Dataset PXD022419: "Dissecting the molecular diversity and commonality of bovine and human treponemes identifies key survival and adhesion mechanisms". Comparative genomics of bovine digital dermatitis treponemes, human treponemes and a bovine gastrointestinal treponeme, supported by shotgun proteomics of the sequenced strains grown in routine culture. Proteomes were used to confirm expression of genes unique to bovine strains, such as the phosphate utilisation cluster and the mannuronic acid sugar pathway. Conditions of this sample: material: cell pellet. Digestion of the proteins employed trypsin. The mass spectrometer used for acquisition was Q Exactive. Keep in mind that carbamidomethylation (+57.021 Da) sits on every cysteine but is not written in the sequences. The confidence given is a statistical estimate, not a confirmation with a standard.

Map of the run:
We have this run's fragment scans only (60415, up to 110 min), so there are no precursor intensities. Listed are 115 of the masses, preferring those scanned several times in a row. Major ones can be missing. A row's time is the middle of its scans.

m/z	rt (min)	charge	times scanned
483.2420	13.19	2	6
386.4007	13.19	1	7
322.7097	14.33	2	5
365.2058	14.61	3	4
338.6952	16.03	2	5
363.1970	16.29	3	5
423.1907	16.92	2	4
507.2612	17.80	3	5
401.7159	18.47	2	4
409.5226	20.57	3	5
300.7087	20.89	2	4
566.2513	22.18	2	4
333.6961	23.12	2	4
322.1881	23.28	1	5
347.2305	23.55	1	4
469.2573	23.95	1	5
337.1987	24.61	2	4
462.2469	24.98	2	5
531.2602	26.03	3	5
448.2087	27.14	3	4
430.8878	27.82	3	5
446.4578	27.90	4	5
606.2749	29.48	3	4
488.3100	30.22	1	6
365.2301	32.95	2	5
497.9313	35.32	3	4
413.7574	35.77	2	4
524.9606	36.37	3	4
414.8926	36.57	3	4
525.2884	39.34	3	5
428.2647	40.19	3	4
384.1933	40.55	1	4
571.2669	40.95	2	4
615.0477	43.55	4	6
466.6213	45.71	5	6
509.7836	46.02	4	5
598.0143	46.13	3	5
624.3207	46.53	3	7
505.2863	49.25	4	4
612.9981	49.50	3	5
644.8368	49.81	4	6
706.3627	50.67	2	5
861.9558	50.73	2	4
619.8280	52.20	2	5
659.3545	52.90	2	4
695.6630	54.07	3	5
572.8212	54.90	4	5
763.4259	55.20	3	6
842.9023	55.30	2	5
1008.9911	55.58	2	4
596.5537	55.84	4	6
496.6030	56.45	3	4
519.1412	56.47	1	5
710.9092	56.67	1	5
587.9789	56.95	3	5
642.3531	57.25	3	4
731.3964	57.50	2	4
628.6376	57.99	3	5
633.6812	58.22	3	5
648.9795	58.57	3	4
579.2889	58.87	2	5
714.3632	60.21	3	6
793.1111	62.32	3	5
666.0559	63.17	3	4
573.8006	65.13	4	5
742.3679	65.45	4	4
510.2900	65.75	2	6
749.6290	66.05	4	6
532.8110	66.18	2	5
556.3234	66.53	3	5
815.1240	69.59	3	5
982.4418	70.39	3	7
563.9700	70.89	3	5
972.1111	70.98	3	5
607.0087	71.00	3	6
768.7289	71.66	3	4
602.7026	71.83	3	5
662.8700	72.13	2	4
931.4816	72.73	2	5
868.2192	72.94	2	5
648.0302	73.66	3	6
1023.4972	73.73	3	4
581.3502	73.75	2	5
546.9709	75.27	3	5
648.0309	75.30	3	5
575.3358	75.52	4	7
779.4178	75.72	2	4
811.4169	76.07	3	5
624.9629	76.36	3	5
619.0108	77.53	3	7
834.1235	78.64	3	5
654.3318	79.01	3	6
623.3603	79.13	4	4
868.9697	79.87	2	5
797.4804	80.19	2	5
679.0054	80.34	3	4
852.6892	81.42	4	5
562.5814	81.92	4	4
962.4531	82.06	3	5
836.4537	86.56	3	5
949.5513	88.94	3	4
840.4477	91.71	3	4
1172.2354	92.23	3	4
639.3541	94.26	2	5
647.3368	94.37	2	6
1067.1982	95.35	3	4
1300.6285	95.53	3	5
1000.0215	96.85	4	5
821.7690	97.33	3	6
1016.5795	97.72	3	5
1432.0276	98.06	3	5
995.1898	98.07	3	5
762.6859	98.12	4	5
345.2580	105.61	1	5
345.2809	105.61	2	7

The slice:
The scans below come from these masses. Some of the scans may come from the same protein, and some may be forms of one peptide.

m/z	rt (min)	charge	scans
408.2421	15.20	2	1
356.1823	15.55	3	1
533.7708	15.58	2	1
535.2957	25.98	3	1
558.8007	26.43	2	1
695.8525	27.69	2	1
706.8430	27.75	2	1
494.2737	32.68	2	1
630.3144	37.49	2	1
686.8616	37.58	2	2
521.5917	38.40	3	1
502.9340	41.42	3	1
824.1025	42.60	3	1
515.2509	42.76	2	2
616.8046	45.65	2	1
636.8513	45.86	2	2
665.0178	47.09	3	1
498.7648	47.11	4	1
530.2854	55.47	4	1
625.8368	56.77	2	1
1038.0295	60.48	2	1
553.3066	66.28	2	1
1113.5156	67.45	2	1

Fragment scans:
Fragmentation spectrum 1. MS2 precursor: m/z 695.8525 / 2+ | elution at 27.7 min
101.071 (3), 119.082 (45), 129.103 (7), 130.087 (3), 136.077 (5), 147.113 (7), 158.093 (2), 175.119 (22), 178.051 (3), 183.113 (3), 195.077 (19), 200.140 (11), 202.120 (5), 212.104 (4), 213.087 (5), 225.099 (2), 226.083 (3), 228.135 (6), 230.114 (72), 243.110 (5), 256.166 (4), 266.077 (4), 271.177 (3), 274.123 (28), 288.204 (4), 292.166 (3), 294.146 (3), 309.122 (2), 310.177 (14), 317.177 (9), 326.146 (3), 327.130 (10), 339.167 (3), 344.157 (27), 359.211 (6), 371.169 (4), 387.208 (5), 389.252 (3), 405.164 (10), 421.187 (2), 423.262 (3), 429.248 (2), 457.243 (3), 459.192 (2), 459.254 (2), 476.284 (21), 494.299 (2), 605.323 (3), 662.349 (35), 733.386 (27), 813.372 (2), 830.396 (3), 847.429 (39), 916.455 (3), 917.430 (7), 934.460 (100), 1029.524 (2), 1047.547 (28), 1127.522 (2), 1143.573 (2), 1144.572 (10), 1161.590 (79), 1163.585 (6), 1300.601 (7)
Ranking: {"TQNLSNAGESTIR": "near certain"}
From: Uncharacterized protein (TPHV1_30160, A0A0B7GZ68, Treponema phagedenis)
Explained peaks: 101.071 (imm Q); 158.093 (y1-NH3); 175.119 (y1); 200.140 (internal-NL-CO); 202.120 (a2); 212.104 (b2-H2O); 213.087 (b2-NH3); 228.135 (internal-NL); 230.114 (b2); 243.110 (internal-QN); 271.177 (y2-NH3); 288.204 (y2); 326.146 (b3-H2O); 327.130 (b3-NH3); 344.157 (b3); 389.252 (y3); 429.248 (a4); 457.243 (b4); 459.254 (y4-NH3); 476.284 (y4); 605.323 (y5); 662.349 (y6); 733.386 (y7); 830.396 (y8-NH3); 847.429 (y8); 916.455 (y9-H2O); 917.430 (y9-NH3); 934.460 (y9); 1047.547 (y10); 1143.573 (y11-H2O); 1144.572 (y11-NH3); 1161.590 (y11)

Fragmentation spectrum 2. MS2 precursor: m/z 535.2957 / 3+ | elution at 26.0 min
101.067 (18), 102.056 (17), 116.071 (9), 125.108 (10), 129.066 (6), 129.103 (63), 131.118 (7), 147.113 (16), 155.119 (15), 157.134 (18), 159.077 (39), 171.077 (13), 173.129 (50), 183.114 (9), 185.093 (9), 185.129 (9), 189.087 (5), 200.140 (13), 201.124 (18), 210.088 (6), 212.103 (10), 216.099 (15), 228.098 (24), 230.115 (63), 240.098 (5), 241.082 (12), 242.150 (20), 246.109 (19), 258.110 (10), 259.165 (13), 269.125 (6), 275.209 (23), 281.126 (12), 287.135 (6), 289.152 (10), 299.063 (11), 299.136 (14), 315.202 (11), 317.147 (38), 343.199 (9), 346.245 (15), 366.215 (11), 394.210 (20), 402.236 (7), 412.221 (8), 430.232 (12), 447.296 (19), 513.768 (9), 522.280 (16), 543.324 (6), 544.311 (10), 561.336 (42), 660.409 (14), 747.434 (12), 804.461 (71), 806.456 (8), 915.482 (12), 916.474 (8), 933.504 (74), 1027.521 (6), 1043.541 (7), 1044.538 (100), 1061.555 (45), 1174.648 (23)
Ranking: {"LSTGAIQEGSVNTAKK": "near certain"}
From: Uncharacterized protein (TPHV1_30160, A0A0B7GZ68, Treponema phagedenis)
Explained peaks: 102.056 (imm E); 129.066 (internal-GA); 129.103 (y1-H2O); 147.113 (y1); 157.134 (internal-AI-CO); 159.077 (internal-TG); 171.077 (internal-ST-H2O); 173.129 (a2); 183.114 (b2-H2O); 185.129 (internal-AI); 189.087 (internal-ST); 200.140 (internal-AK); 201.124 (b2); 212.103 (internal-TGA-H2O); 216.099 (internal-NT); 228.098 (internal-STG-H2O); 230.115 (internal-TGA); 240.098 (internal-QE-H2O); 242.150 (internal-IQ); 246.109 (internal-STG); 258.110 (internal-QE); 269.125 (internal-NTA-H2O); 275.209 (y2); 287.135 (internal-NTA); 317.147 (internal-STGA); 343.199 (internal-TGAI); 346.245 (y3); 402.236 (a5); 412.221 (b5-H2O); 430.232 (b5); 447.296 (y4); 522.280 (y10-H2O++); 543.324 (b6); 544.311 (y5-NH3); 561.336 (y5); 660.409 (y6); 747.434 (y7); 804.461 (y8); 915.482 (y9-H2O); 916.474 (y9-NH3); 933.504 (y9); 1043.541 (b11); 1044.538 (y10-NH3); 1061.555 (y10); 1174.648 (y11)

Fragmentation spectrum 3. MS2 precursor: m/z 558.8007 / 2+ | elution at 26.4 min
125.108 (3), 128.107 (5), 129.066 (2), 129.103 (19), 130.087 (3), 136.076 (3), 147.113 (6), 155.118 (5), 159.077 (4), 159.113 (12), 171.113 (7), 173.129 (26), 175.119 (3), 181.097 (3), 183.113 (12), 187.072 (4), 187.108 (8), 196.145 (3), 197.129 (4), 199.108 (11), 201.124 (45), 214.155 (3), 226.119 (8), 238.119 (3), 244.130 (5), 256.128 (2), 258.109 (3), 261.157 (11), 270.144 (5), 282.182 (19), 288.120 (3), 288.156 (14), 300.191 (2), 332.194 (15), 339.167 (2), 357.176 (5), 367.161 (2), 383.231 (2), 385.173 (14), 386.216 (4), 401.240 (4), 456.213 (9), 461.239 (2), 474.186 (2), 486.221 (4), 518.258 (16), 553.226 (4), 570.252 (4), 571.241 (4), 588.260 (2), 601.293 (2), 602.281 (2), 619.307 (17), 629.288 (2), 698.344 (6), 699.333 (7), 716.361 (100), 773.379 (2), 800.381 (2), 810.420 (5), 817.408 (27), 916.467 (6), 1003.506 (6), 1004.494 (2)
Ranking: {"LSVTPTGEANK": "near certain"}
From: Uncharacterized protein (TPHV1_30160, A0A0B7GZ68, Treponema phagedenis)
Explained peaks: 129.103 (y1-H2O); 130.087 (y1-NH3); 147.113 (y1); 159.077 (internal-TG); 159.113 (internal-SV-CO); 171.113 (internal-TP-CO); 173.129 (a2); 181.097 (internal-TP-H2O); 183.113 (b2-H2O); 187.072 (internal-GE); 187.108 (internal-SV); 199.108 (internal-TP); 201.124 (b2); 238.119 (internal-PTG-H2O); 244.130 (y2-NH3); 256.128 (internal-PTG); 258.109 (internal-GEA); 261.157 (y2); 270.144 (internal-SVT-H2O); 282.182 (b3-H2O); 288.120 (internal-TGE); 288.156 (internal-SVT); 300.191 (b3); 332.194 (y3); 357.176 (internal-TPTG); 383.231 (b4-H2O); 385.173 (internal-PTGE); 401.240 (b4); 456.213 (internal-PTGEA); 461.239 (y4); 518.258 (y5); 570.252 (internal-PTGEAN); 601.293 (y6-H2O); 602.281 (y6-NH3); 619.307 (y6); 698.344 (y7-H2O); 699.333 (y7-NH3); 716.361 (y7); 800.381 (y8-NH3); 817.408 (y8); 916.467 (y9); 1003.506 (y10)

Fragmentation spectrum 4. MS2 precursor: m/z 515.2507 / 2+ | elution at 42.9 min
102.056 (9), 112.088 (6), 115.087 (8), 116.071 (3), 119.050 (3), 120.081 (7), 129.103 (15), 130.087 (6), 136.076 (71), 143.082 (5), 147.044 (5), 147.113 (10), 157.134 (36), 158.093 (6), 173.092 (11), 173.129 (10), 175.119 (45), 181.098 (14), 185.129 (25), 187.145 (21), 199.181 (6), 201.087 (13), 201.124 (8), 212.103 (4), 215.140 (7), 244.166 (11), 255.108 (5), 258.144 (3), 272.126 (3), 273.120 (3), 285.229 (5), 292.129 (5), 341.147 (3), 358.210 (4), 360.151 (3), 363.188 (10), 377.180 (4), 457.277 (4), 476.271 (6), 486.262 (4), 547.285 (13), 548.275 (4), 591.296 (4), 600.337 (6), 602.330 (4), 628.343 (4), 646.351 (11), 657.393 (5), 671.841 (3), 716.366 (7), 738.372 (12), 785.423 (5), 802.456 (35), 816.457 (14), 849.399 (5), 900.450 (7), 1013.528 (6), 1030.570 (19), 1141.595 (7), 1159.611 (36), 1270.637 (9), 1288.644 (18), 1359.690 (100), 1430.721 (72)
Ranking: {"YQFDLSEK": "near certain"}
From: V-type ATP synthase subunit D (atpD, A0A0B7GTZ9, Treponema phagedenis)
Explained peaks: 102.056 (imm E); 120.081 (imm F); 129.103 (y1-H2O); 130.087 (y1-NH3); 136.076 (imm Y); 147.113 (y1); 258.144 (y2-H2O); 292.129 (b2); 363.188 (y3); 476.271 (y4); 591.296 (y5); 738.372 (y6); 849.399 (y7-NH3)
Looks chimeric with: LAAEELDRVGLSDR (3+, m/z 515.28): 175.119 (y1); 185.129 (b2); 377.180 (y3); 547.285 (y5); 646.351 (y6); 802.456 (y7); 1030.570 (y9); 1159.611 (y10); 1288.644 (y11); 1359.690 (y12); 1430.721 (y13)

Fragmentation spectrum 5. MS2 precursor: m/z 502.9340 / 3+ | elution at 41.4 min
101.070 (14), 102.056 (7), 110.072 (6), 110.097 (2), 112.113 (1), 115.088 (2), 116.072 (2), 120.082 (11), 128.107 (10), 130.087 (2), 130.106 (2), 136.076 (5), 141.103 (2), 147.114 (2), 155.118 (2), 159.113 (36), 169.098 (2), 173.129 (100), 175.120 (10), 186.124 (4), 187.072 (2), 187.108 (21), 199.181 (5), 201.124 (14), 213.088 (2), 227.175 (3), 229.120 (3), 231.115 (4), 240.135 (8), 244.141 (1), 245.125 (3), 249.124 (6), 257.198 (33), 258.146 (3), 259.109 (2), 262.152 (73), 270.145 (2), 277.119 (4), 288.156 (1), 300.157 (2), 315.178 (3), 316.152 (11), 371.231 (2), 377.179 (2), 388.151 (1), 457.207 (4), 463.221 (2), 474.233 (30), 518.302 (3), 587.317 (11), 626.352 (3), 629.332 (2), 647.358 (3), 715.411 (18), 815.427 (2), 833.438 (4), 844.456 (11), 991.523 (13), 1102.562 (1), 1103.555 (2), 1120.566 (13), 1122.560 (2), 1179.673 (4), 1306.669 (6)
Ranking: {"TVSVEFEKIPDSR": "near certain"}
From: Uncharacterized protein (TPHV1_30160, A0A0B7GZ68, Treponema phagedenis)
Explained peaks: 102.056 (imm E); 120.082 (imm F); 159.113 (internal-VS-CO); 169.098 (internal-VS-H2O); 173.129 (a2); 175.120 (y1); 187.108 (internal-VS); 201.124 (b2); 213.088 (internal-PD); 229.120 (internal-VE); 240.135 (internal-EK-H2O); 244.141 (y2-H2O); 245.125 (y2-NH3); 249.124 (internal-EF-CO); 258.146 (internal-EK); 259.109 (internal-EF-H2O); 262.152 (y2); 270.145 (b3-H2O); 277.119 (internal-EF); 288.156 (b3); 316.152 (internal-SVE); 371.231 (internal-EKI); 377.179 (y3); 457.207 (y4-NH3); 463.221 (internal-SVEF); 474.233 (y4); 518.302 (internal-FEKI); 587.317 (y5); 715.411 (y6); 844.456 (y7); 991.523 (y8); 1102.562 (y9-H2O); 1103.555 (y9-H2O M+1); 1120.566 (y9); 1306.669 (y11)

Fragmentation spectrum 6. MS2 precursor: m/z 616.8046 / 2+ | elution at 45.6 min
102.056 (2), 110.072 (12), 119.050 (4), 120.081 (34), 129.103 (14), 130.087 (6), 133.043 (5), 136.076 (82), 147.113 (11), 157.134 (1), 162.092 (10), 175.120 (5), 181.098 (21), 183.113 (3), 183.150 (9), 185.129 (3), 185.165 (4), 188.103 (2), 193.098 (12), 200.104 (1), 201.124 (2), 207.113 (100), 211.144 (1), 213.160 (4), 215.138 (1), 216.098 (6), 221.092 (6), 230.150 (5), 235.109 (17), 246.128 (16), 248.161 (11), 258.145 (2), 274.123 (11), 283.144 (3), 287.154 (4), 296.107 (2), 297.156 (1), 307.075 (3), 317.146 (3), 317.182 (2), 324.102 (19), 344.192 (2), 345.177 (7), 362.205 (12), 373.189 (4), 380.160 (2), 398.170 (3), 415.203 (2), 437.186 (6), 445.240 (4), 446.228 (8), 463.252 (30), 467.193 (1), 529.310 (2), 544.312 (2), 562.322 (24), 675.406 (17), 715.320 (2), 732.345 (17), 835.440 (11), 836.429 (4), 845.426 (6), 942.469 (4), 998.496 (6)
Ranking: {"SFYCIVTNTK": "near certain"}
From: Uncharacterized protein (TPHV1_30160, A0A0B7GZ68, Treponema phagedenis)
Explained peaks: 120.081 (imm F); 129.103 (y1-H2O); 130.087 (y1-NH3); 133.043 (imm C(cam)); 136.076 (imm Y); 147.113 (y1); 183.113 (internal-VT-H2O); 185.165 (internal-IV-CO); 188.103 (internal-TN-CO); 201.124 (internal-VT); 207.113 (a2); 213.160 (internal-IV); 216.098 (internal-TN); 230.150 (y2-H2O); 235.109 (b2); 246.128 (internal-CI-CO); 248.161 (y2); 274.123 (internal-CI); 296.107 (internal-YC-CO); 317.146 (internal-TNT); 324.102 (internal-YC); 344.192 (y3-H2O); 345.177 (y3-NH3); 362.205 (y3); 373.189 (internal-CIV); 380.160 (b3-H2O); 398.170 (b3); 437.186 (internal-YCI); 445.240 (y4-H2O); 446.228 (y4-NH3); 463.252 (y4); 544.312 (y5-H2O); 562.322 (y5); 675.406 (y6); 835.440 (y7); 998.496 (y8)

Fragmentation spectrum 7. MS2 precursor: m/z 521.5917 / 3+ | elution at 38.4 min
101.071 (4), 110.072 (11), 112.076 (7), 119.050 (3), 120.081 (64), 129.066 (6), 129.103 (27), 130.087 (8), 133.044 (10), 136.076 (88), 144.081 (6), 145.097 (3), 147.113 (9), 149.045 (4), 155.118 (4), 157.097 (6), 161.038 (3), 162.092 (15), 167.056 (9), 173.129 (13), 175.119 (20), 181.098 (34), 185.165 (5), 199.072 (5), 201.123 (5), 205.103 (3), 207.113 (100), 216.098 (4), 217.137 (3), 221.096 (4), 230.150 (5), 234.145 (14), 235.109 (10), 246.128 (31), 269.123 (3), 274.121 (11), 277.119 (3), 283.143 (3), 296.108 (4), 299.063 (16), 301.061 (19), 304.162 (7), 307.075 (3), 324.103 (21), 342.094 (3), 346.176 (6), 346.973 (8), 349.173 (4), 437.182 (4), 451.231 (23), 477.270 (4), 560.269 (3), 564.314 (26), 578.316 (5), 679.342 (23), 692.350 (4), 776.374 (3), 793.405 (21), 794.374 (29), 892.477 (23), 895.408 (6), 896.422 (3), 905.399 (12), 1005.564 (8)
Compared with scan 6, the neutral mass is about 330.16 Da heavier. The peaks in common include scan 6's b2 and y1. Shifted by that mass: scan 6's y2 to 578.316 (y5 here), y4 to 793.405 (y7 here), y5 to 892.477 (y8 here), y6 to 1005.564 (y9 here).
Ranking: {"SFYCIVTNTKDSK": "near certain"}
From: Uncharacterized protein (TPHV1_30160, A0A0B7GZ68, Treponema phagedenis)
Explained peaks: 120.081 (imm F); 129.103 (y1-H2O); 130.087 (y1-NH3); 133.044 (imm C(cam)); 136.076 (imm Y); 147.113 (y1); 173.129 (internal-VT-CO); 201.123 (internal-VT); 207.113 (a2); 216.098 (internal-TN); 230.150 (internal-TK); 234.145 (y2); 235.109 (b2); 246.128 (internal-CI-CO); 274.121 (internal-CI); 296.108 (internal-YC-CO); 324.103 (internal-YC); 349.173 (y3); 477.270 (y4); 578.316 (y5); 776.374 (y7-NH3); 793.405 (y7); 892.477 (y8); 1005.564 (y9)

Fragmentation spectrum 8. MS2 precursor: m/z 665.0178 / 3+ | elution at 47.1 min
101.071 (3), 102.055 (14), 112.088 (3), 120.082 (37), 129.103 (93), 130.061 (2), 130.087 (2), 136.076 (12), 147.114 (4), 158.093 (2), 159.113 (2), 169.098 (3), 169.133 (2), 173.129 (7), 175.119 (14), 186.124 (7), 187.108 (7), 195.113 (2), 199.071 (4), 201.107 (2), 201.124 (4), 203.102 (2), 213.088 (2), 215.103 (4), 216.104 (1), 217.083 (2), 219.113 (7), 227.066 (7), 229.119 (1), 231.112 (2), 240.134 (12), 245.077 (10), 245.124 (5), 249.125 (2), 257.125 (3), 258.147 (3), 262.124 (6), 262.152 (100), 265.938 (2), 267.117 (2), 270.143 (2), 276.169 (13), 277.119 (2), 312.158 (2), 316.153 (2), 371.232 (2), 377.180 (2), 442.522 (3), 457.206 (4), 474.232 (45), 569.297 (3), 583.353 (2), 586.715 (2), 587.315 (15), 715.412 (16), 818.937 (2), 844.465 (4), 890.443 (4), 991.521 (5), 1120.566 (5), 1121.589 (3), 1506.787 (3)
Ranking: {"EDIKTVSVEFEKIPDSR selected as M+1": "near certain"}
From: Uncharacterized protein (TPHV1_30160, A0A0B7GZ68, Treponema phagedenis)
Explained peaks: 102.055 (a1); 112.088 (imm R-NH3); 120.082 (imm F); 158.093 (y1-NH3); 159.113 (internal-VS-CO); 169.098 (internal-VS-H2O); 173.129 (internal-TV-CO); 175.119 (y1); 187.108 (internal-VS); 201.124 (internal-TV); 213.088 (internal-PD); 217.083 (a2); 227.066 (b2-H2O); 229.119 (internal-DI); 240.134 (internal-EK-H2O); 245.077 (b2); 245.124 (y2-NH3); 249.125 (internal-EF-CO); 258.147 (internal-EK); 262.152 (y2); 277.119 (internal-EF); 316.153 (internal-SVE); 371.232 (internal-EKI); 377.180 (y3); 457.206 (y4-NH3); 474.232 (y4); 569.297 (b5-H2O); 587.315 (y5); 715.412 (y6); 991.521 (y8); 1120.566 (y9); 1506.787 (y13)

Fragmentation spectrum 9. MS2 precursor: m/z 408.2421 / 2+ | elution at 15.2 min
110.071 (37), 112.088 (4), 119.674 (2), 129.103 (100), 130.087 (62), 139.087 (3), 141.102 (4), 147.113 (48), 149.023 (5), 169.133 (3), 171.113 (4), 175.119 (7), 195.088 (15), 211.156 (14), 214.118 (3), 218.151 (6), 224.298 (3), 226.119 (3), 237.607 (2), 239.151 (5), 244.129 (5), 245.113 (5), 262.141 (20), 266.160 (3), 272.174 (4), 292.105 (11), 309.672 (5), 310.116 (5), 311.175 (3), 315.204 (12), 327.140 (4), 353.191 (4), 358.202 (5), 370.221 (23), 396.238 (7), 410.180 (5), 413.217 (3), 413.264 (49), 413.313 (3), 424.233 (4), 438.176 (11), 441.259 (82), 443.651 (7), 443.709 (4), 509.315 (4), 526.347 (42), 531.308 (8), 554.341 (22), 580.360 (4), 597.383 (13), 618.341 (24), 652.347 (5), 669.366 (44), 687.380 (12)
Ranking: {"RVNALDK": "very likely"}
From: V-type ATP synthase subunit D (atpD, A0A0B7GTZ9, Treponema phagedenis)
Explained peaks: 112.088 (imm R-NH3); 129.103 (y1-H2O); 130.087 (y1-NH3); 147.113 (y1); 214.118 (internal-VN); 239.151 (b2-NH3); 244.129 (y2-H2O); 245.113 (y2-NH3); 262.141 (y2); 353.191 (b3-NH3); 358.202 (y3-NH3); 370.221 (b3); 413.264 (a4); 424.233 (b4-NH3); 441.259 (b4); 526.347 (a5); 554.341 (b5); 652.347 (b6-NH3); 669.366 (b6)

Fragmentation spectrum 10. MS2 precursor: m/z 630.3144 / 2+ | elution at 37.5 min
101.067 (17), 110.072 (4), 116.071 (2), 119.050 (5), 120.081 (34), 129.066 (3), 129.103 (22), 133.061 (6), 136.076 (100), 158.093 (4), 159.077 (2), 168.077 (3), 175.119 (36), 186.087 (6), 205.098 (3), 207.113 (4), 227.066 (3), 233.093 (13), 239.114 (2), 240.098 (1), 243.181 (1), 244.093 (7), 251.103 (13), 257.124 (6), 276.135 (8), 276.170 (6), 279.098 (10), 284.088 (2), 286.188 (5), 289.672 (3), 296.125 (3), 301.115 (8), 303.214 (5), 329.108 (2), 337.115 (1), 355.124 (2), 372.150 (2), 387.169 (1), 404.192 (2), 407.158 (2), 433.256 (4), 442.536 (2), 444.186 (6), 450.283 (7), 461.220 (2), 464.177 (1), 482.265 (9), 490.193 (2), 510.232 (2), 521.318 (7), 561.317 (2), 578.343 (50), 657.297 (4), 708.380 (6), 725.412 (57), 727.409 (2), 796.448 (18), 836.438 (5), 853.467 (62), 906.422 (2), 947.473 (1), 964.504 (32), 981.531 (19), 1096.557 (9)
Ranking: {"YDQGAFGAFKR": "near certain"}
From: Uncharacterized protein (TPHV1_30160, A0A0B7GZ68, Treponema phagedenis)
Explained peaks: 120.081 (imm F); 129.066 (internal-GA); 136.076 (imm Y); 158.093 (y1-NH3); 175.119 (y1); 186.087 (internal-QG); 205.098 (internal-FG); 244.093 (internal-DQ); 251.103 (a2); 257.124 (internal-QGA); 276.135 (internal-GAF); 276.170 (internal-FK); 279.098 (b2); 286.188 (y2-NH3); 289.672 (y5++); 301.115 (internal-DQG); 303.214 (y2); 372.150 (internal-DQGA); 404.192 (internal-QGAF); 407.158 (b3); 433.256 (y3-NH3); 450.283 (y3); 464.177 (b4); 521.318 (y4); 561.317 (y5-NH3); 578.343 (y5); 708.380 (y6-NH3); 725.412 (y6); 796.448 (y7); 836.438 (y8-NH3); 853.467 (y8); 964.504 (y9-NH3); 981.531 (y9); 1096.557 (y10)

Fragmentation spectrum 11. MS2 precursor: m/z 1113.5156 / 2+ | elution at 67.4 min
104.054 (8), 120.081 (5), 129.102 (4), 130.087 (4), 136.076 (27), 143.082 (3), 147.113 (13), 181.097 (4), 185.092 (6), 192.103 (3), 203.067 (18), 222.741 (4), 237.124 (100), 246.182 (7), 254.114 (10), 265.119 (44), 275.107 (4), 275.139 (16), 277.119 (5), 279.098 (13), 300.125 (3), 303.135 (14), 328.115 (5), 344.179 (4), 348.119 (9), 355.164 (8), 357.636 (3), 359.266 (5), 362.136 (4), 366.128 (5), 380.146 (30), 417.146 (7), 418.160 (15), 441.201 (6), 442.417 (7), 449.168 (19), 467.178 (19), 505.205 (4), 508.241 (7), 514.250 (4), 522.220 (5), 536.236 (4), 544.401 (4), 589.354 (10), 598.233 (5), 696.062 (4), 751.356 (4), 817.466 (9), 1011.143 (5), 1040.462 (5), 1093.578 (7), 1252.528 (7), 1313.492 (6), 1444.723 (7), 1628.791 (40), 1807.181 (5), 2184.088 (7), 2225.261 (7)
Ranking: {"TYDSMPSSTYFELDTELVK": "near certain"}
From: Uncharacterized protein (TPHV1_30160, A0A0B7GZ68, Treponema phagedenis)
Explained peaks: 104.054 (imm M); 120.081 (imm F); 129.102 (y1-H2O); 130.087 (y1-NH3); 136.076 (imm Y); 147.113 (y1); 185.092 (internal-PS); 203.067 (internal-DS); 237.124 (a2); 246.182 (y2); 265.119 (b2); 277.119 (internal-FE); 279.098 (internal-YD); 348.119 (internal-YDS-H2O); 359.266 (y3); 362.136 (b3-H2O); 366.128 (internal-YDS); 380.146 (b3); 449.168 (b4-H2O); 467.178 (b4); 536.236 (internal-PSSTY); 589.354 (y5); 817.466 (y7); 1093.578 (y9); 1444.723 (y12)

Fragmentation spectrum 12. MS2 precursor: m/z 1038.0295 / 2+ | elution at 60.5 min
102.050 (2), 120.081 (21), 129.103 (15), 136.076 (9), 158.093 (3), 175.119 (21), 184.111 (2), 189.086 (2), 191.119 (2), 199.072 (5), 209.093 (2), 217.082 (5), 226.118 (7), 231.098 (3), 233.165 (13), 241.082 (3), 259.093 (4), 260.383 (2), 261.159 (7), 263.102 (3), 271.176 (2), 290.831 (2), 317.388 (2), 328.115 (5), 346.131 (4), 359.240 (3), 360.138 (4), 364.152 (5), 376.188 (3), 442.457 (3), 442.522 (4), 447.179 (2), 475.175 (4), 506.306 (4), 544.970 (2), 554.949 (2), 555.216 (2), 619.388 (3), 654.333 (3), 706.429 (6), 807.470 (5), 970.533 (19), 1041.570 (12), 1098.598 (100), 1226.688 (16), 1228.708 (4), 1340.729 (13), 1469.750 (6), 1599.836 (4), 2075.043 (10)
Ranking: {"IFDTEENKGAYTSLFAIR": "near certain"}
From: Uncharacterized protein (TPHV1_30160, A0A0B7GZ68, Treponema phagedenis)
Explained peaks: 120.081 (imm F); 136.076 (imm Y); 158.093 (y1-NH3); 175.119 (y1); 189.086 (internal-TS); 199.072 (internal-DT-H2O); 217.082 (internal-DT); 231.098 (internal-TE); 233.165 (a2); 241.082 (internal-EE-H2O); 259.093 (internal-EE); 261.159 (b2); 263.102 (internal-FD); 271.176 (y2-NH3); 359.240 (y3); 360.138 (internal-TEE); 364.152 (internal-FDT); 376.188 (b3); 506.306 (y4); 619.388 (y5); 706.429 (y6); 807.470 (y7); 970.533 (y8); 1041.570 (y9); 1098.598 (y10); 1226.688 (y11); 1340.729 (y12); 1469.750 (y13); 2075.043 (p)

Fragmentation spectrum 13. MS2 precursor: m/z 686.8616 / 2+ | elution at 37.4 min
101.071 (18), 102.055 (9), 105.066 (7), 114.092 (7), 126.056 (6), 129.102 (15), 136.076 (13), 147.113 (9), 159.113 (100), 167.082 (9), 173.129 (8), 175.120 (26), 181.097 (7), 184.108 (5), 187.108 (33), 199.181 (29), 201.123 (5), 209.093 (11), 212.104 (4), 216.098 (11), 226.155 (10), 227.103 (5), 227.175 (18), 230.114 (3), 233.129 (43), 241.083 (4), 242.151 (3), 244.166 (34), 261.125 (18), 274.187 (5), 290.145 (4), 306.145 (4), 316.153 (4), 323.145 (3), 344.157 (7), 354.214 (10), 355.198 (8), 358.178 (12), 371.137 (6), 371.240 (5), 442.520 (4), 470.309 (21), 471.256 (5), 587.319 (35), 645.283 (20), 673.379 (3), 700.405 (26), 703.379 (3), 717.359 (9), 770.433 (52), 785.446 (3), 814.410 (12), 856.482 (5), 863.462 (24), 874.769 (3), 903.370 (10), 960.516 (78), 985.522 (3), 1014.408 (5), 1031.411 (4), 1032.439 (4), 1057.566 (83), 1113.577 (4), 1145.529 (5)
Ranking: {"SVEPPYISQQPK": "near certain"}
From: Uncharacterized protein (TPHV1_30160, A0A0B7GZ68, Treponema phagedenis)
Explained peaks: 101.071 (imm Q); 102.055 (imm E); 129.102 (y1-H2O); 136.076 (imm Y); 147.113 (y1); 159.113 (a2); 173.129 (internal-IS-CO); 187.108 (b2); 201.123 (internal-IS); 209.093 (internal-EP-H2O); 216.098 (internal-SQ); 226.155 (y2-H2O); 227.103 (internal-EP); 233.129 (internal-PY-CO); 244.166 (y2); 261.125 (internal-PY); 316.153 (b3); 344.157 (internal-SQQ); 354.214 (y3-H2O); 355.198 (y3-NH3); 358.178 (internal-PPY); 587.319 (y5); 700.405 (y6); 717.359 (internal-PYISQQ); 863.462 (y7); 960.516 (y8); 1057.566 (y9)

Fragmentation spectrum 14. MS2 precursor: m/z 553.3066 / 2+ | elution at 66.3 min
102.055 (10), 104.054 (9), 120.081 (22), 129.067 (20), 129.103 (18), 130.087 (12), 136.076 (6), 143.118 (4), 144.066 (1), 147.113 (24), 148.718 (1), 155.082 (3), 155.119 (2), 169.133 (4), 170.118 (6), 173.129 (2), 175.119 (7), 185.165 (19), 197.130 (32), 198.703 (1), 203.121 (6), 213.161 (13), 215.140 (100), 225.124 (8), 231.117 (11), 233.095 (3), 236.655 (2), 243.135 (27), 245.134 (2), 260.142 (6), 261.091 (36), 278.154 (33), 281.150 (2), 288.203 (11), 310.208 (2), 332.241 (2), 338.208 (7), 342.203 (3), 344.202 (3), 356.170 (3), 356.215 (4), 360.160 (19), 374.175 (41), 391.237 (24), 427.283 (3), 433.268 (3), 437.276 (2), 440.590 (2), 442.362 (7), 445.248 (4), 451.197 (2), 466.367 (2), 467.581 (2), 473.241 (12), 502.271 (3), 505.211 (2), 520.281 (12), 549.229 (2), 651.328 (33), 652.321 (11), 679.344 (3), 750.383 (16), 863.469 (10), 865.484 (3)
Ranking: {"EILVMELMK": "near certain"}
From: V-type ATP synthase subunit D (atpD, A0A0B7GTZ9, Treponema phagedenis)
Explained peaks: 102.055 (a1); 104.054 (imm M); 129.103 (y1-H2O); 130.087 (y1-NH3); 147.113 (y1); 185.165 (internal-LV-CO); 203.121 (internal-VM-CO); 213.161 (internal-LV); 215.140 (a2); 225.124 (b2-H2O); 231.117 (internal-VM); 233.095 (internal-ME-CO); 243.135 (b2); 245.134 (internal-LM); 260.142 (y2-H2O); 261.091 (internal-ME); 278.154 (y2); 338.208 (b3-H2O); 344.202 (internal-LVM); 356.215 (b3); 360.160 (internal-VME); 374.175 (internal-MEL); 391.237 (y3); 437.276 (b4-H2O); 473.241 (internal-LVME); 502.271 (y4-H2O); 520.281 (y4); 651.328 (y5); 750.383 (y6); 863.469 (y7)

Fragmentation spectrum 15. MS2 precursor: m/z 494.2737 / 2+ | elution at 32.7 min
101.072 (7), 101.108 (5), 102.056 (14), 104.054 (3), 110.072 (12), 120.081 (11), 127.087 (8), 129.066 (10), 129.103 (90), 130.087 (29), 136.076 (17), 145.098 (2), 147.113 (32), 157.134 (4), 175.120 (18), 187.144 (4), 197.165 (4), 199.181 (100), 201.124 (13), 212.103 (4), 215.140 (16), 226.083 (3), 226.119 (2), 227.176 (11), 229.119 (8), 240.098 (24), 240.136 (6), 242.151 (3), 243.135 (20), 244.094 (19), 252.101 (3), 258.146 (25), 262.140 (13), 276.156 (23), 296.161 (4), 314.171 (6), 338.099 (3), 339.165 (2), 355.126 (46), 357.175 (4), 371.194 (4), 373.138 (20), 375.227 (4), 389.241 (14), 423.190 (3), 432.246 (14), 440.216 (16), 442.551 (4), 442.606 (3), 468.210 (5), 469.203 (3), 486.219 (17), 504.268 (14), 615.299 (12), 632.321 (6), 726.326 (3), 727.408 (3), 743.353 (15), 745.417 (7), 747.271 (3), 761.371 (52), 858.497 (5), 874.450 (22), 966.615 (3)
Ranking: {"LLEQDIEK": "near certain"}
From: V-type ATP synthase subunit D (atpD, A0A0B7GTZ9, Treponema phagedenis)
Explained peaks: 101.072 (imm Q); 101.108 (imm K); 102.056 (imm E); 129.103 (y1-H2O); 130.087 (y1-NH3); 147.113 (y1); 199.181 (a2); 201.124 (internal-DI-CO); 215.140 (internal-LE-CO); 227.176 (b2); 229.119 (internal-DI); 243.135 (internal-LE); 244.094 (internal-QD); 258.146 (y2-H2O); 276.156 (y2); 355.126 (internal-EQD-H2O); 357.175 (internal-QDI); 371.194 (internal-LEQ); 373.138 (internal-EQD); 389.241 (y3); 486.219 (internal-LEQD); 504.268 (y4); 615.299 (y5-NH3); 632.321 (y5); 743.353 (y6-H2O); 761.371 (y6); 874.450 (y7)

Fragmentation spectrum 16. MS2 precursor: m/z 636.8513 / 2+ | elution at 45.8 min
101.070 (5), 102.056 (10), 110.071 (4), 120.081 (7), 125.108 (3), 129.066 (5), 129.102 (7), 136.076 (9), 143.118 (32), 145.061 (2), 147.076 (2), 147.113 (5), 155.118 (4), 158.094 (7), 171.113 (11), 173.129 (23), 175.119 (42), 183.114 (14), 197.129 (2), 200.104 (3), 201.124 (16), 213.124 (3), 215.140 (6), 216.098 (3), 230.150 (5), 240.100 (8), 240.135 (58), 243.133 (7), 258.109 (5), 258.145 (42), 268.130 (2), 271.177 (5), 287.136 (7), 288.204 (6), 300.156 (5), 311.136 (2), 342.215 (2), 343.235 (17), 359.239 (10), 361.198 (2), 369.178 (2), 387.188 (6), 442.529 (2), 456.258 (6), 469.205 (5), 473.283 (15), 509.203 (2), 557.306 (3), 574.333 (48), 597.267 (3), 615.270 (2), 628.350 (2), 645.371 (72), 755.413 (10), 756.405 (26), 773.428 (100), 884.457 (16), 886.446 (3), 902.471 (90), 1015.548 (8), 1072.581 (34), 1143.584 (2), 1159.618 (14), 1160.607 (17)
Ranking: {"LSGLEQATNALR": "near certain"}
From: Uncharacterized protein (TPHV1_30160, A0A0B7GZ68, Treponema phagedenis)
Explained peaks: 101.070 (imm Q); 102.056 (imm E); 143.118 (internal-GL-CO); 145.061 (internal-SG); 158.094 (y1-NH3); 171.113 (internal-GL); 173.129 (a2); 175.119 (y1); 183.114 (b2-H2O); 200.104 (internal-QA); 201.124 (b2); 215.140 (internal-LE-CO); 216.098 (internal-TN); 230.150 (a3); 240.100 (internal-EQ-H2O); 240.135 (b3-H2O); 243.133 (internal-LE); 258.109 (internal-EQ); 258.145 (b3); 271.177 (y2-NH3); 287.136 (internal-ATN); 288.204 (y2); 300.156 (internal-GLE); 342.215 (y3-NH3); 359.239 (y3); 387.188 (internal-SGLE); 456.258 (y4-NH3); 473.283 (y4); 557.306 (y5-NH3); 574.333 (y5); 645.371 (y6); 755.413 (y7-H2O); 756.405 (y7-NH3); 773.428 (y7); 884.457 (y8-H2O); 902.471 (y8); 1015.548 (y9); 1072.581 (y10); 1159.618 (y11)

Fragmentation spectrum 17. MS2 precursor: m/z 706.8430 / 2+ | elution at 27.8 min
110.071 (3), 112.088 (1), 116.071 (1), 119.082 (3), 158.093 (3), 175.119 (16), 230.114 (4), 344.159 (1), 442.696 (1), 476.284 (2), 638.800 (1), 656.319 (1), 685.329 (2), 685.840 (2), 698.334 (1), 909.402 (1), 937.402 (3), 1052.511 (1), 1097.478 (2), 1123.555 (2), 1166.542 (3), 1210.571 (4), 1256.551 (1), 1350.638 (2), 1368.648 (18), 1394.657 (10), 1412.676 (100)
Ranking: {"TQNLSNAGESTIR and a sodium ion in place of a proton (+21.982 Da), position not fixed by the fragments": "toss-up"}
From: Uncharacterized protein (TPHV1_30160, A0A0B7GZ68, Treponema phagedenis), if the peptide is right
Explained peaks: 112.088 (imm R-NH3); 158.093 (y1-NH3); 175.119 (y1); 230.114 (b2); 344.159 (b3); 476.284 (y4); 656.319 (y12++); 698.334 (p-NH3++); 909.402 (a9); 937.402 (b9); 1052.511 (y10-NH3); 1166.542 (y11-NH3); 1412.676 (p)

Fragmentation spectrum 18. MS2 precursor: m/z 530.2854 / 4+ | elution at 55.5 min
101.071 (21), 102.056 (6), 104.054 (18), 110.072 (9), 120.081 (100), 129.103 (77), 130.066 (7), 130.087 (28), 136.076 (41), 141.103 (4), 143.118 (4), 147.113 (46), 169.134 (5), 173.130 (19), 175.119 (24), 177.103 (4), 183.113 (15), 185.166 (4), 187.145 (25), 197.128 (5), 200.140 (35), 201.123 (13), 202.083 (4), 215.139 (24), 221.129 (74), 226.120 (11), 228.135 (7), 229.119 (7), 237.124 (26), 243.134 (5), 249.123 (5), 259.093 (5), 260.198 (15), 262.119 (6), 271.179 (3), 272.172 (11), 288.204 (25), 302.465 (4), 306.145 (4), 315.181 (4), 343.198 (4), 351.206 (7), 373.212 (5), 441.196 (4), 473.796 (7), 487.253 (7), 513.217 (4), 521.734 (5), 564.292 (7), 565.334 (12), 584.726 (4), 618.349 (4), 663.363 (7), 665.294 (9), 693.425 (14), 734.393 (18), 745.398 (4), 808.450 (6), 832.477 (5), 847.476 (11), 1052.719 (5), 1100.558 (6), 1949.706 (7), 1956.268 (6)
Ranking: {"TFNIDKVTVEYDKGFTLK": "very likely"}
From: Uncharacterized protein (TPHV1_30160, A0A0B7GZ68, Treponema phagedenis)
Explained peaks: 102.056 (imm E); 120.081 (imm F); 129.103 (y1-H2O); 130.087 (y1-NH3); 136.076 (imm Y); 147.113 (y1); 221.129 (a2); 249.123 (b2); 260.198 (y2); 306.145 (internal-GFT); 343.198 (internal-DKV); 565.334 (y5); 693.425 (y6); 808.450 (y7); 1100.558 (y9)

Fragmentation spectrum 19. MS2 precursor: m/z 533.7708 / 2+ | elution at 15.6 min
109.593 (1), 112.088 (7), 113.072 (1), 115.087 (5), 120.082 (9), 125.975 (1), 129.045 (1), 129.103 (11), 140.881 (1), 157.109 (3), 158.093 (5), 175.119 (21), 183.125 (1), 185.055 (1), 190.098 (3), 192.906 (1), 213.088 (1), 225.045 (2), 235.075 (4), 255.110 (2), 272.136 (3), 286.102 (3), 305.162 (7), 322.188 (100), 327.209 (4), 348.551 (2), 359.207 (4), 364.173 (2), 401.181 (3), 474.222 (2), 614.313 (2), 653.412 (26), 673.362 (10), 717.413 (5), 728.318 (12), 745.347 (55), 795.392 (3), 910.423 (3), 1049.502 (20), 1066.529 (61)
Ranking: {"RDETKDFR": "near certain"}
From: Uncharacterized protein (TPHV1_30160, A0A0B7GZ68, Treponema phagedenis)
Explained peaks: 112.088 (imm R-NH3); 120.082 (imm F); 157.109 (y1-H2O); 158.093 (y1-NH3); 175.119 (y1); 255.110 (b2-NH3); 272.136 (b2); 305.162 (y2-NH3); 322.188 (y2); 364.173 (b6-H2O++); 401.181 (b3); 474.222 (internal-DETK); 728.318 (b6-NH3); 745.347 (b6); 795.392 (y6); 910.423 (y7); 1066.529 (p)

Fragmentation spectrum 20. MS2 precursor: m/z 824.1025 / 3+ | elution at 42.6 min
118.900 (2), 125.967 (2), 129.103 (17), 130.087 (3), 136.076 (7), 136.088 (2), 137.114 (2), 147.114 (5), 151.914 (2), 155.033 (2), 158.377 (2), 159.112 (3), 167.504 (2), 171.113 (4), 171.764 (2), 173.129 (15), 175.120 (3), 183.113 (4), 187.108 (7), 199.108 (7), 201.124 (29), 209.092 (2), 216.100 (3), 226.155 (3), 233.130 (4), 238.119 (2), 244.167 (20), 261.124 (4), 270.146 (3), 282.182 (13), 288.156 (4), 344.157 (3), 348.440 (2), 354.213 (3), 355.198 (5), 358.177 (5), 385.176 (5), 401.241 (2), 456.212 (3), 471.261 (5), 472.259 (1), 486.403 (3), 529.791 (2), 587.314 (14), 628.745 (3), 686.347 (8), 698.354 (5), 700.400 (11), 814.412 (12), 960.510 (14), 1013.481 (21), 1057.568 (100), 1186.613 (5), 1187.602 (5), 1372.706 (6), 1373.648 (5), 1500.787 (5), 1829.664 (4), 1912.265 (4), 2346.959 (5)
Compared with scan 13, this peptide measures about 1097.58 Da heavier. Shared peaks include that scan's y1, y2, y5, y6, y8 and y9.
Ranking: {"LSVTPTGEANKSVEPPYISQQPK": "near certain"}
From: Uncharacterized protein (TPHV1_30160, A0A0B7GZ68, Treponema phagedenis)
Explained peaks: 129.103 (y1-H2O); 130.087 (y1-NH3); 136.076 (imm Y); 147.114 (y1); 159.112 (internal-SV-CO); 171.113 (internal-TP-CO); 173.129 (a2); 183.113 (b2-H2O); 187.108 (internal-SV); 199.108 (internal-TP); 201.124 (b2); 216.100 (internal-SQ); 226.155 (y2-H2O); 233.130 (internal-PY-CO); 244.167 (y2); 261.124 (internal-PY); 270.146 (internal-SVT-H2O); 282.182 (b3-H2O); 288.156 (internal-SVT); 344.157 (internal-SQQ); 354.213 (y3-H2O); 355.198 (y3-NH3); 358.177 (internal-PPY); 401.241 (b4); 456.212 (internal-PTGEA); 471.261 (internal-PPYI); 587.314 (y5); 698.354 (b14-H2O++); 700.400 (y6); 960.510 (y8); 1057.568 (y9); 1186.613 (y10); 1372.706 (y12); 1500.787 (y13)

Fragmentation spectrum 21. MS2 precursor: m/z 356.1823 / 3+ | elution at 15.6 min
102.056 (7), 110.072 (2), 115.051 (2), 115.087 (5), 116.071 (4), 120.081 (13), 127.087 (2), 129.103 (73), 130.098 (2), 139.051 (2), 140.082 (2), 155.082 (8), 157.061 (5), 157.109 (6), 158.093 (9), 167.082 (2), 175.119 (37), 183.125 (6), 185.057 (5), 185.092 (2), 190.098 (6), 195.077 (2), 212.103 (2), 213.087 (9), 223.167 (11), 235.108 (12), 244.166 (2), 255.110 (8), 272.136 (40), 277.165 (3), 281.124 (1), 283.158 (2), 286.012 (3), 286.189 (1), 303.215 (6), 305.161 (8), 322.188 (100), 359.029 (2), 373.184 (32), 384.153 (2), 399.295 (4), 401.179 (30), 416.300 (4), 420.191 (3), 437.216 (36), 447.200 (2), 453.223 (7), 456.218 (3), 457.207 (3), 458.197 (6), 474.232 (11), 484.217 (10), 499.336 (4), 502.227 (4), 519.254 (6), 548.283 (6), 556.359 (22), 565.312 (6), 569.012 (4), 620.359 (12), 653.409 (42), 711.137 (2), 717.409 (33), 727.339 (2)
The same neutral mass as scan 19, at another charge and at about the same time. Recurring here: that scan's b2, b3, y1 and y2.
Ranking: {"RDETKDFR": "near certain"}
From: Uncharacterized protein (TPHV1_30160, A0A0B7GZ68, Treponema phagedenis)
Explained peaks: 102.056 (imm E); 120.081 (imm F); 157.109 (y1-H2O); 158.093 (y1-NH3); 175.119 (y1); 255.110 (b2-NH3); 272.136 (b2); 283.158 (y4++); 305.161 (y2-NH3); 322.188 (y2); 384.153 (b3-NH3); 401.179 (b3); 420.191 (y3-NH3); 437.216 (y3); 474.232 (a4); 484.217 (b4-H2O); 502.227 (b4); 548.283 (y4-NH3); 565.312 (y4); 727.339 (b6-H2O)

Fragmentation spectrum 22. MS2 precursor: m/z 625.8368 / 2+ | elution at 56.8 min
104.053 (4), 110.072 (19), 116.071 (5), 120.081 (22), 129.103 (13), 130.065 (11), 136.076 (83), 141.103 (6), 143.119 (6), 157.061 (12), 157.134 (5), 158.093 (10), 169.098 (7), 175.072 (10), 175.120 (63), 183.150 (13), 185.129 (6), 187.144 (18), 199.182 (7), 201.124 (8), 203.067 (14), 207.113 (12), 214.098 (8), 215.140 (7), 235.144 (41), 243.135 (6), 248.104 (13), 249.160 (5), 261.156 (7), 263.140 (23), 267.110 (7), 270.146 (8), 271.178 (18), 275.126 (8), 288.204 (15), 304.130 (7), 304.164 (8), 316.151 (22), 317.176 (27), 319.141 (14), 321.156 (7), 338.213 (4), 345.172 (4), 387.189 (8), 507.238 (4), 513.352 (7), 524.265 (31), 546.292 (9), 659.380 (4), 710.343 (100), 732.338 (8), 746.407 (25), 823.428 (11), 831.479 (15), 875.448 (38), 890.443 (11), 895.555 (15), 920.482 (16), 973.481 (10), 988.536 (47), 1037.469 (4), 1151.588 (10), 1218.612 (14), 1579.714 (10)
Ranking: {"VYIESILEER": "near certain"}
From: V-type ATP synthase subunit D (atpD, A0A0B7GTZ9, Treponema phagedenis)
Explained peaks: 136.076 (imm Y); 158.093 (y1-NH3); 175.120 (y1); 235.144 (a2); 263.140 (b2); 304.164 (y2); 546.292 (y4); 659.380 (y5); 746.407 (y6); 875.448 (y7); 988.536 (y8)
Looks chimeric with: SDIAYSAAVHHEPSNPLWWYR (4+, m/z 625.55): 203.067 (b2); 316.151 (b3); 387.189 (b4); 524.265 (y3); 710.343 (y4); 823.428 (y5); 920.482 (y6); 1218.612 (y9); 1579.714 (b15)

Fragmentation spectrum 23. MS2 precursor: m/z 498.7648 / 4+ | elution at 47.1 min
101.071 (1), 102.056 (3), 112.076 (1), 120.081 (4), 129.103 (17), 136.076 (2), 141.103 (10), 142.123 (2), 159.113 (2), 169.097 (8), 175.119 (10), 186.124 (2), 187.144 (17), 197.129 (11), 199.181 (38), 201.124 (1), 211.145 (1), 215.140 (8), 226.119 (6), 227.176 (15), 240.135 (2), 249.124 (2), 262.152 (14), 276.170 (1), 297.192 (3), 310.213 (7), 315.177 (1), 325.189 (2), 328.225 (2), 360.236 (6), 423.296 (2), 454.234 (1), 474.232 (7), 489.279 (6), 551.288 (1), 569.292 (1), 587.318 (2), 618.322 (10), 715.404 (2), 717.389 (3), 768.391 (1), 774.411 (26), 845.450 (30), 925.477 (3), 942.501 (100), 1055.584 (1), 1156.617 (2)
Against scan 5, this peptide measures about 485.25 Da heavier. Shared peaks include that scan's y1, y2, y4 and y5.
Ranking: {"EDIKTVSVEFEKIPDSR": "very likely"}
From: Uncharacterized protein (TPHV1_30160, A0A0B7GZ68, Treponema phagedenis)
Explained peaks: 102.056 (a1); 120.081 (imm F); 175.119 (y1); 262.152 (y2); 474.232 (y4); 569.292 (b5-H2O); 587.318 (y5)
Looks chimeric with: IIITIPAGVEEGKR (3+, m/z 499.30): 227.176 (b2); 360.236 (y3); 489.279 (y4); 618.322 (y5); 717.389 (y6); 774.411 (y7); 845.450 (y8); 942.501 (y9); 1055.584 (y10)

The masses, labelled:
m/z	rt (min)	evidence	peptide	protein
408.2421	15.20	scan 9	RVNALDK	atpD
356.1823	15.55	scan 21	RDETKDFR	Uncharacterized protein (A0A0B7GZ68)
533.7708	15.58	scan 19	RDETKDFR	Uncharacterized protein (A0A0B7GZ68)
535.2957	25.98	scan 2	LSTGAIQEGSVNTAKK	Uncharacterized protein (A0A0B7GZ68)
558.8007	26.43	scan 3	LSVTPTGEANK	Uncharacterized protein (A0A0B7GZ68)
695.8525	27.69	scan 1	TQNLSNAGESTIR	Uncharacterized protein (A0A0B7GZ68)
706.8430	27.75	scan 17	TQNLSNAGESTIR with a sodium ion in place of a proton (+21.982 Da) (unlocalised) (only a guess)	Uncharacterized protein (A0A0B7GZ68), if the peptide is right
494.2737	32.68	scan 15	LLEQDIEK	atpD
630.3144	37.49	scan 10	YDQGAFGAFKR	Uncharacterized protein (A0A0B7GZ68)
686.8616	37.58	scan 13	SVEPPYISQQPK	Uncharacterized protein (A0A0B7GZ68)
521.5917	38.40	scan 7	SFYCIVTNTKDSK	Uncharacterized protein (A0A0B7GZ68)
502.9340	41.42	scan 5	TVSVEFEKIPDSR	Uncharacterized protein (A0A0B7GZ68)
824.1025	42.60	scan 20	LSVTPTGEANKSVEPPYISQQPK	Uncharacterized protein (A0A0B7GZ68)
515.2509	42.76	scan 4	YQFDLSEK	atpD
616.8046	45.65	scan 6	SFYCIVTNTK	Uncharacterized protein (A0A0B7GZ68)
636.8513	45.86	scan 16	LSGLEQATNALR	Uncharacterized protein (A0A0B7GZ68)
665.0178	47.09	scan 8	EDIKTVSVEFEKIPDSR selected as M+1	Uncharacterized protein (A0A0B7GZ68)
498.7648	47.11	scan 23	EDIKTVSVEFEKIPDSR	Uncharacterized protein (A0A0B7GZ68)
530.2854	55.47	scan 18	TFNIDKVTVEYDKGFTLK	Uncharacterized protein (A0A0B7GZ68)
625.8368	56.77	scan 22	VYIESILEER	atpD
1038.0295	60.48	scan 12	IFDTEENKGAYTSLFAIR	Uncharacterized protein (A0A0B7GZ68)
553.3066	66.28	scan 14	EILVMELMK	atpD
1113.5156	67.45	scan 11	TYDSMPSSTYFELDTELVK	Uncharacterized protein (A0A0B7GZ68)

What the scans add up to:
- Scans 1, 2, 3, 5, 6, 7, 8, 10, 11, 12, 13, 16, 18, 19, 20, 21 and 23: 15 peptides of Uncharacterized protein (TPHV1_30160, A0A0B7GZ68, Treponema phagedenis). These scans cover residues 533-555, 618-630, 717-733, 772-789, 794-864 and 880-905 of its 930 residues. Scan 17 may belong here too.
- Scans 4, 9, 14, 15 and 22: 5 peptides of V-type ATP synthase subunit D (atpD, A0A0B7GTZ9, Treponema phagedenis). These scans cover residues 35-43, 50-57, 87-94, 163-169 and 180-189 of its 213 residues.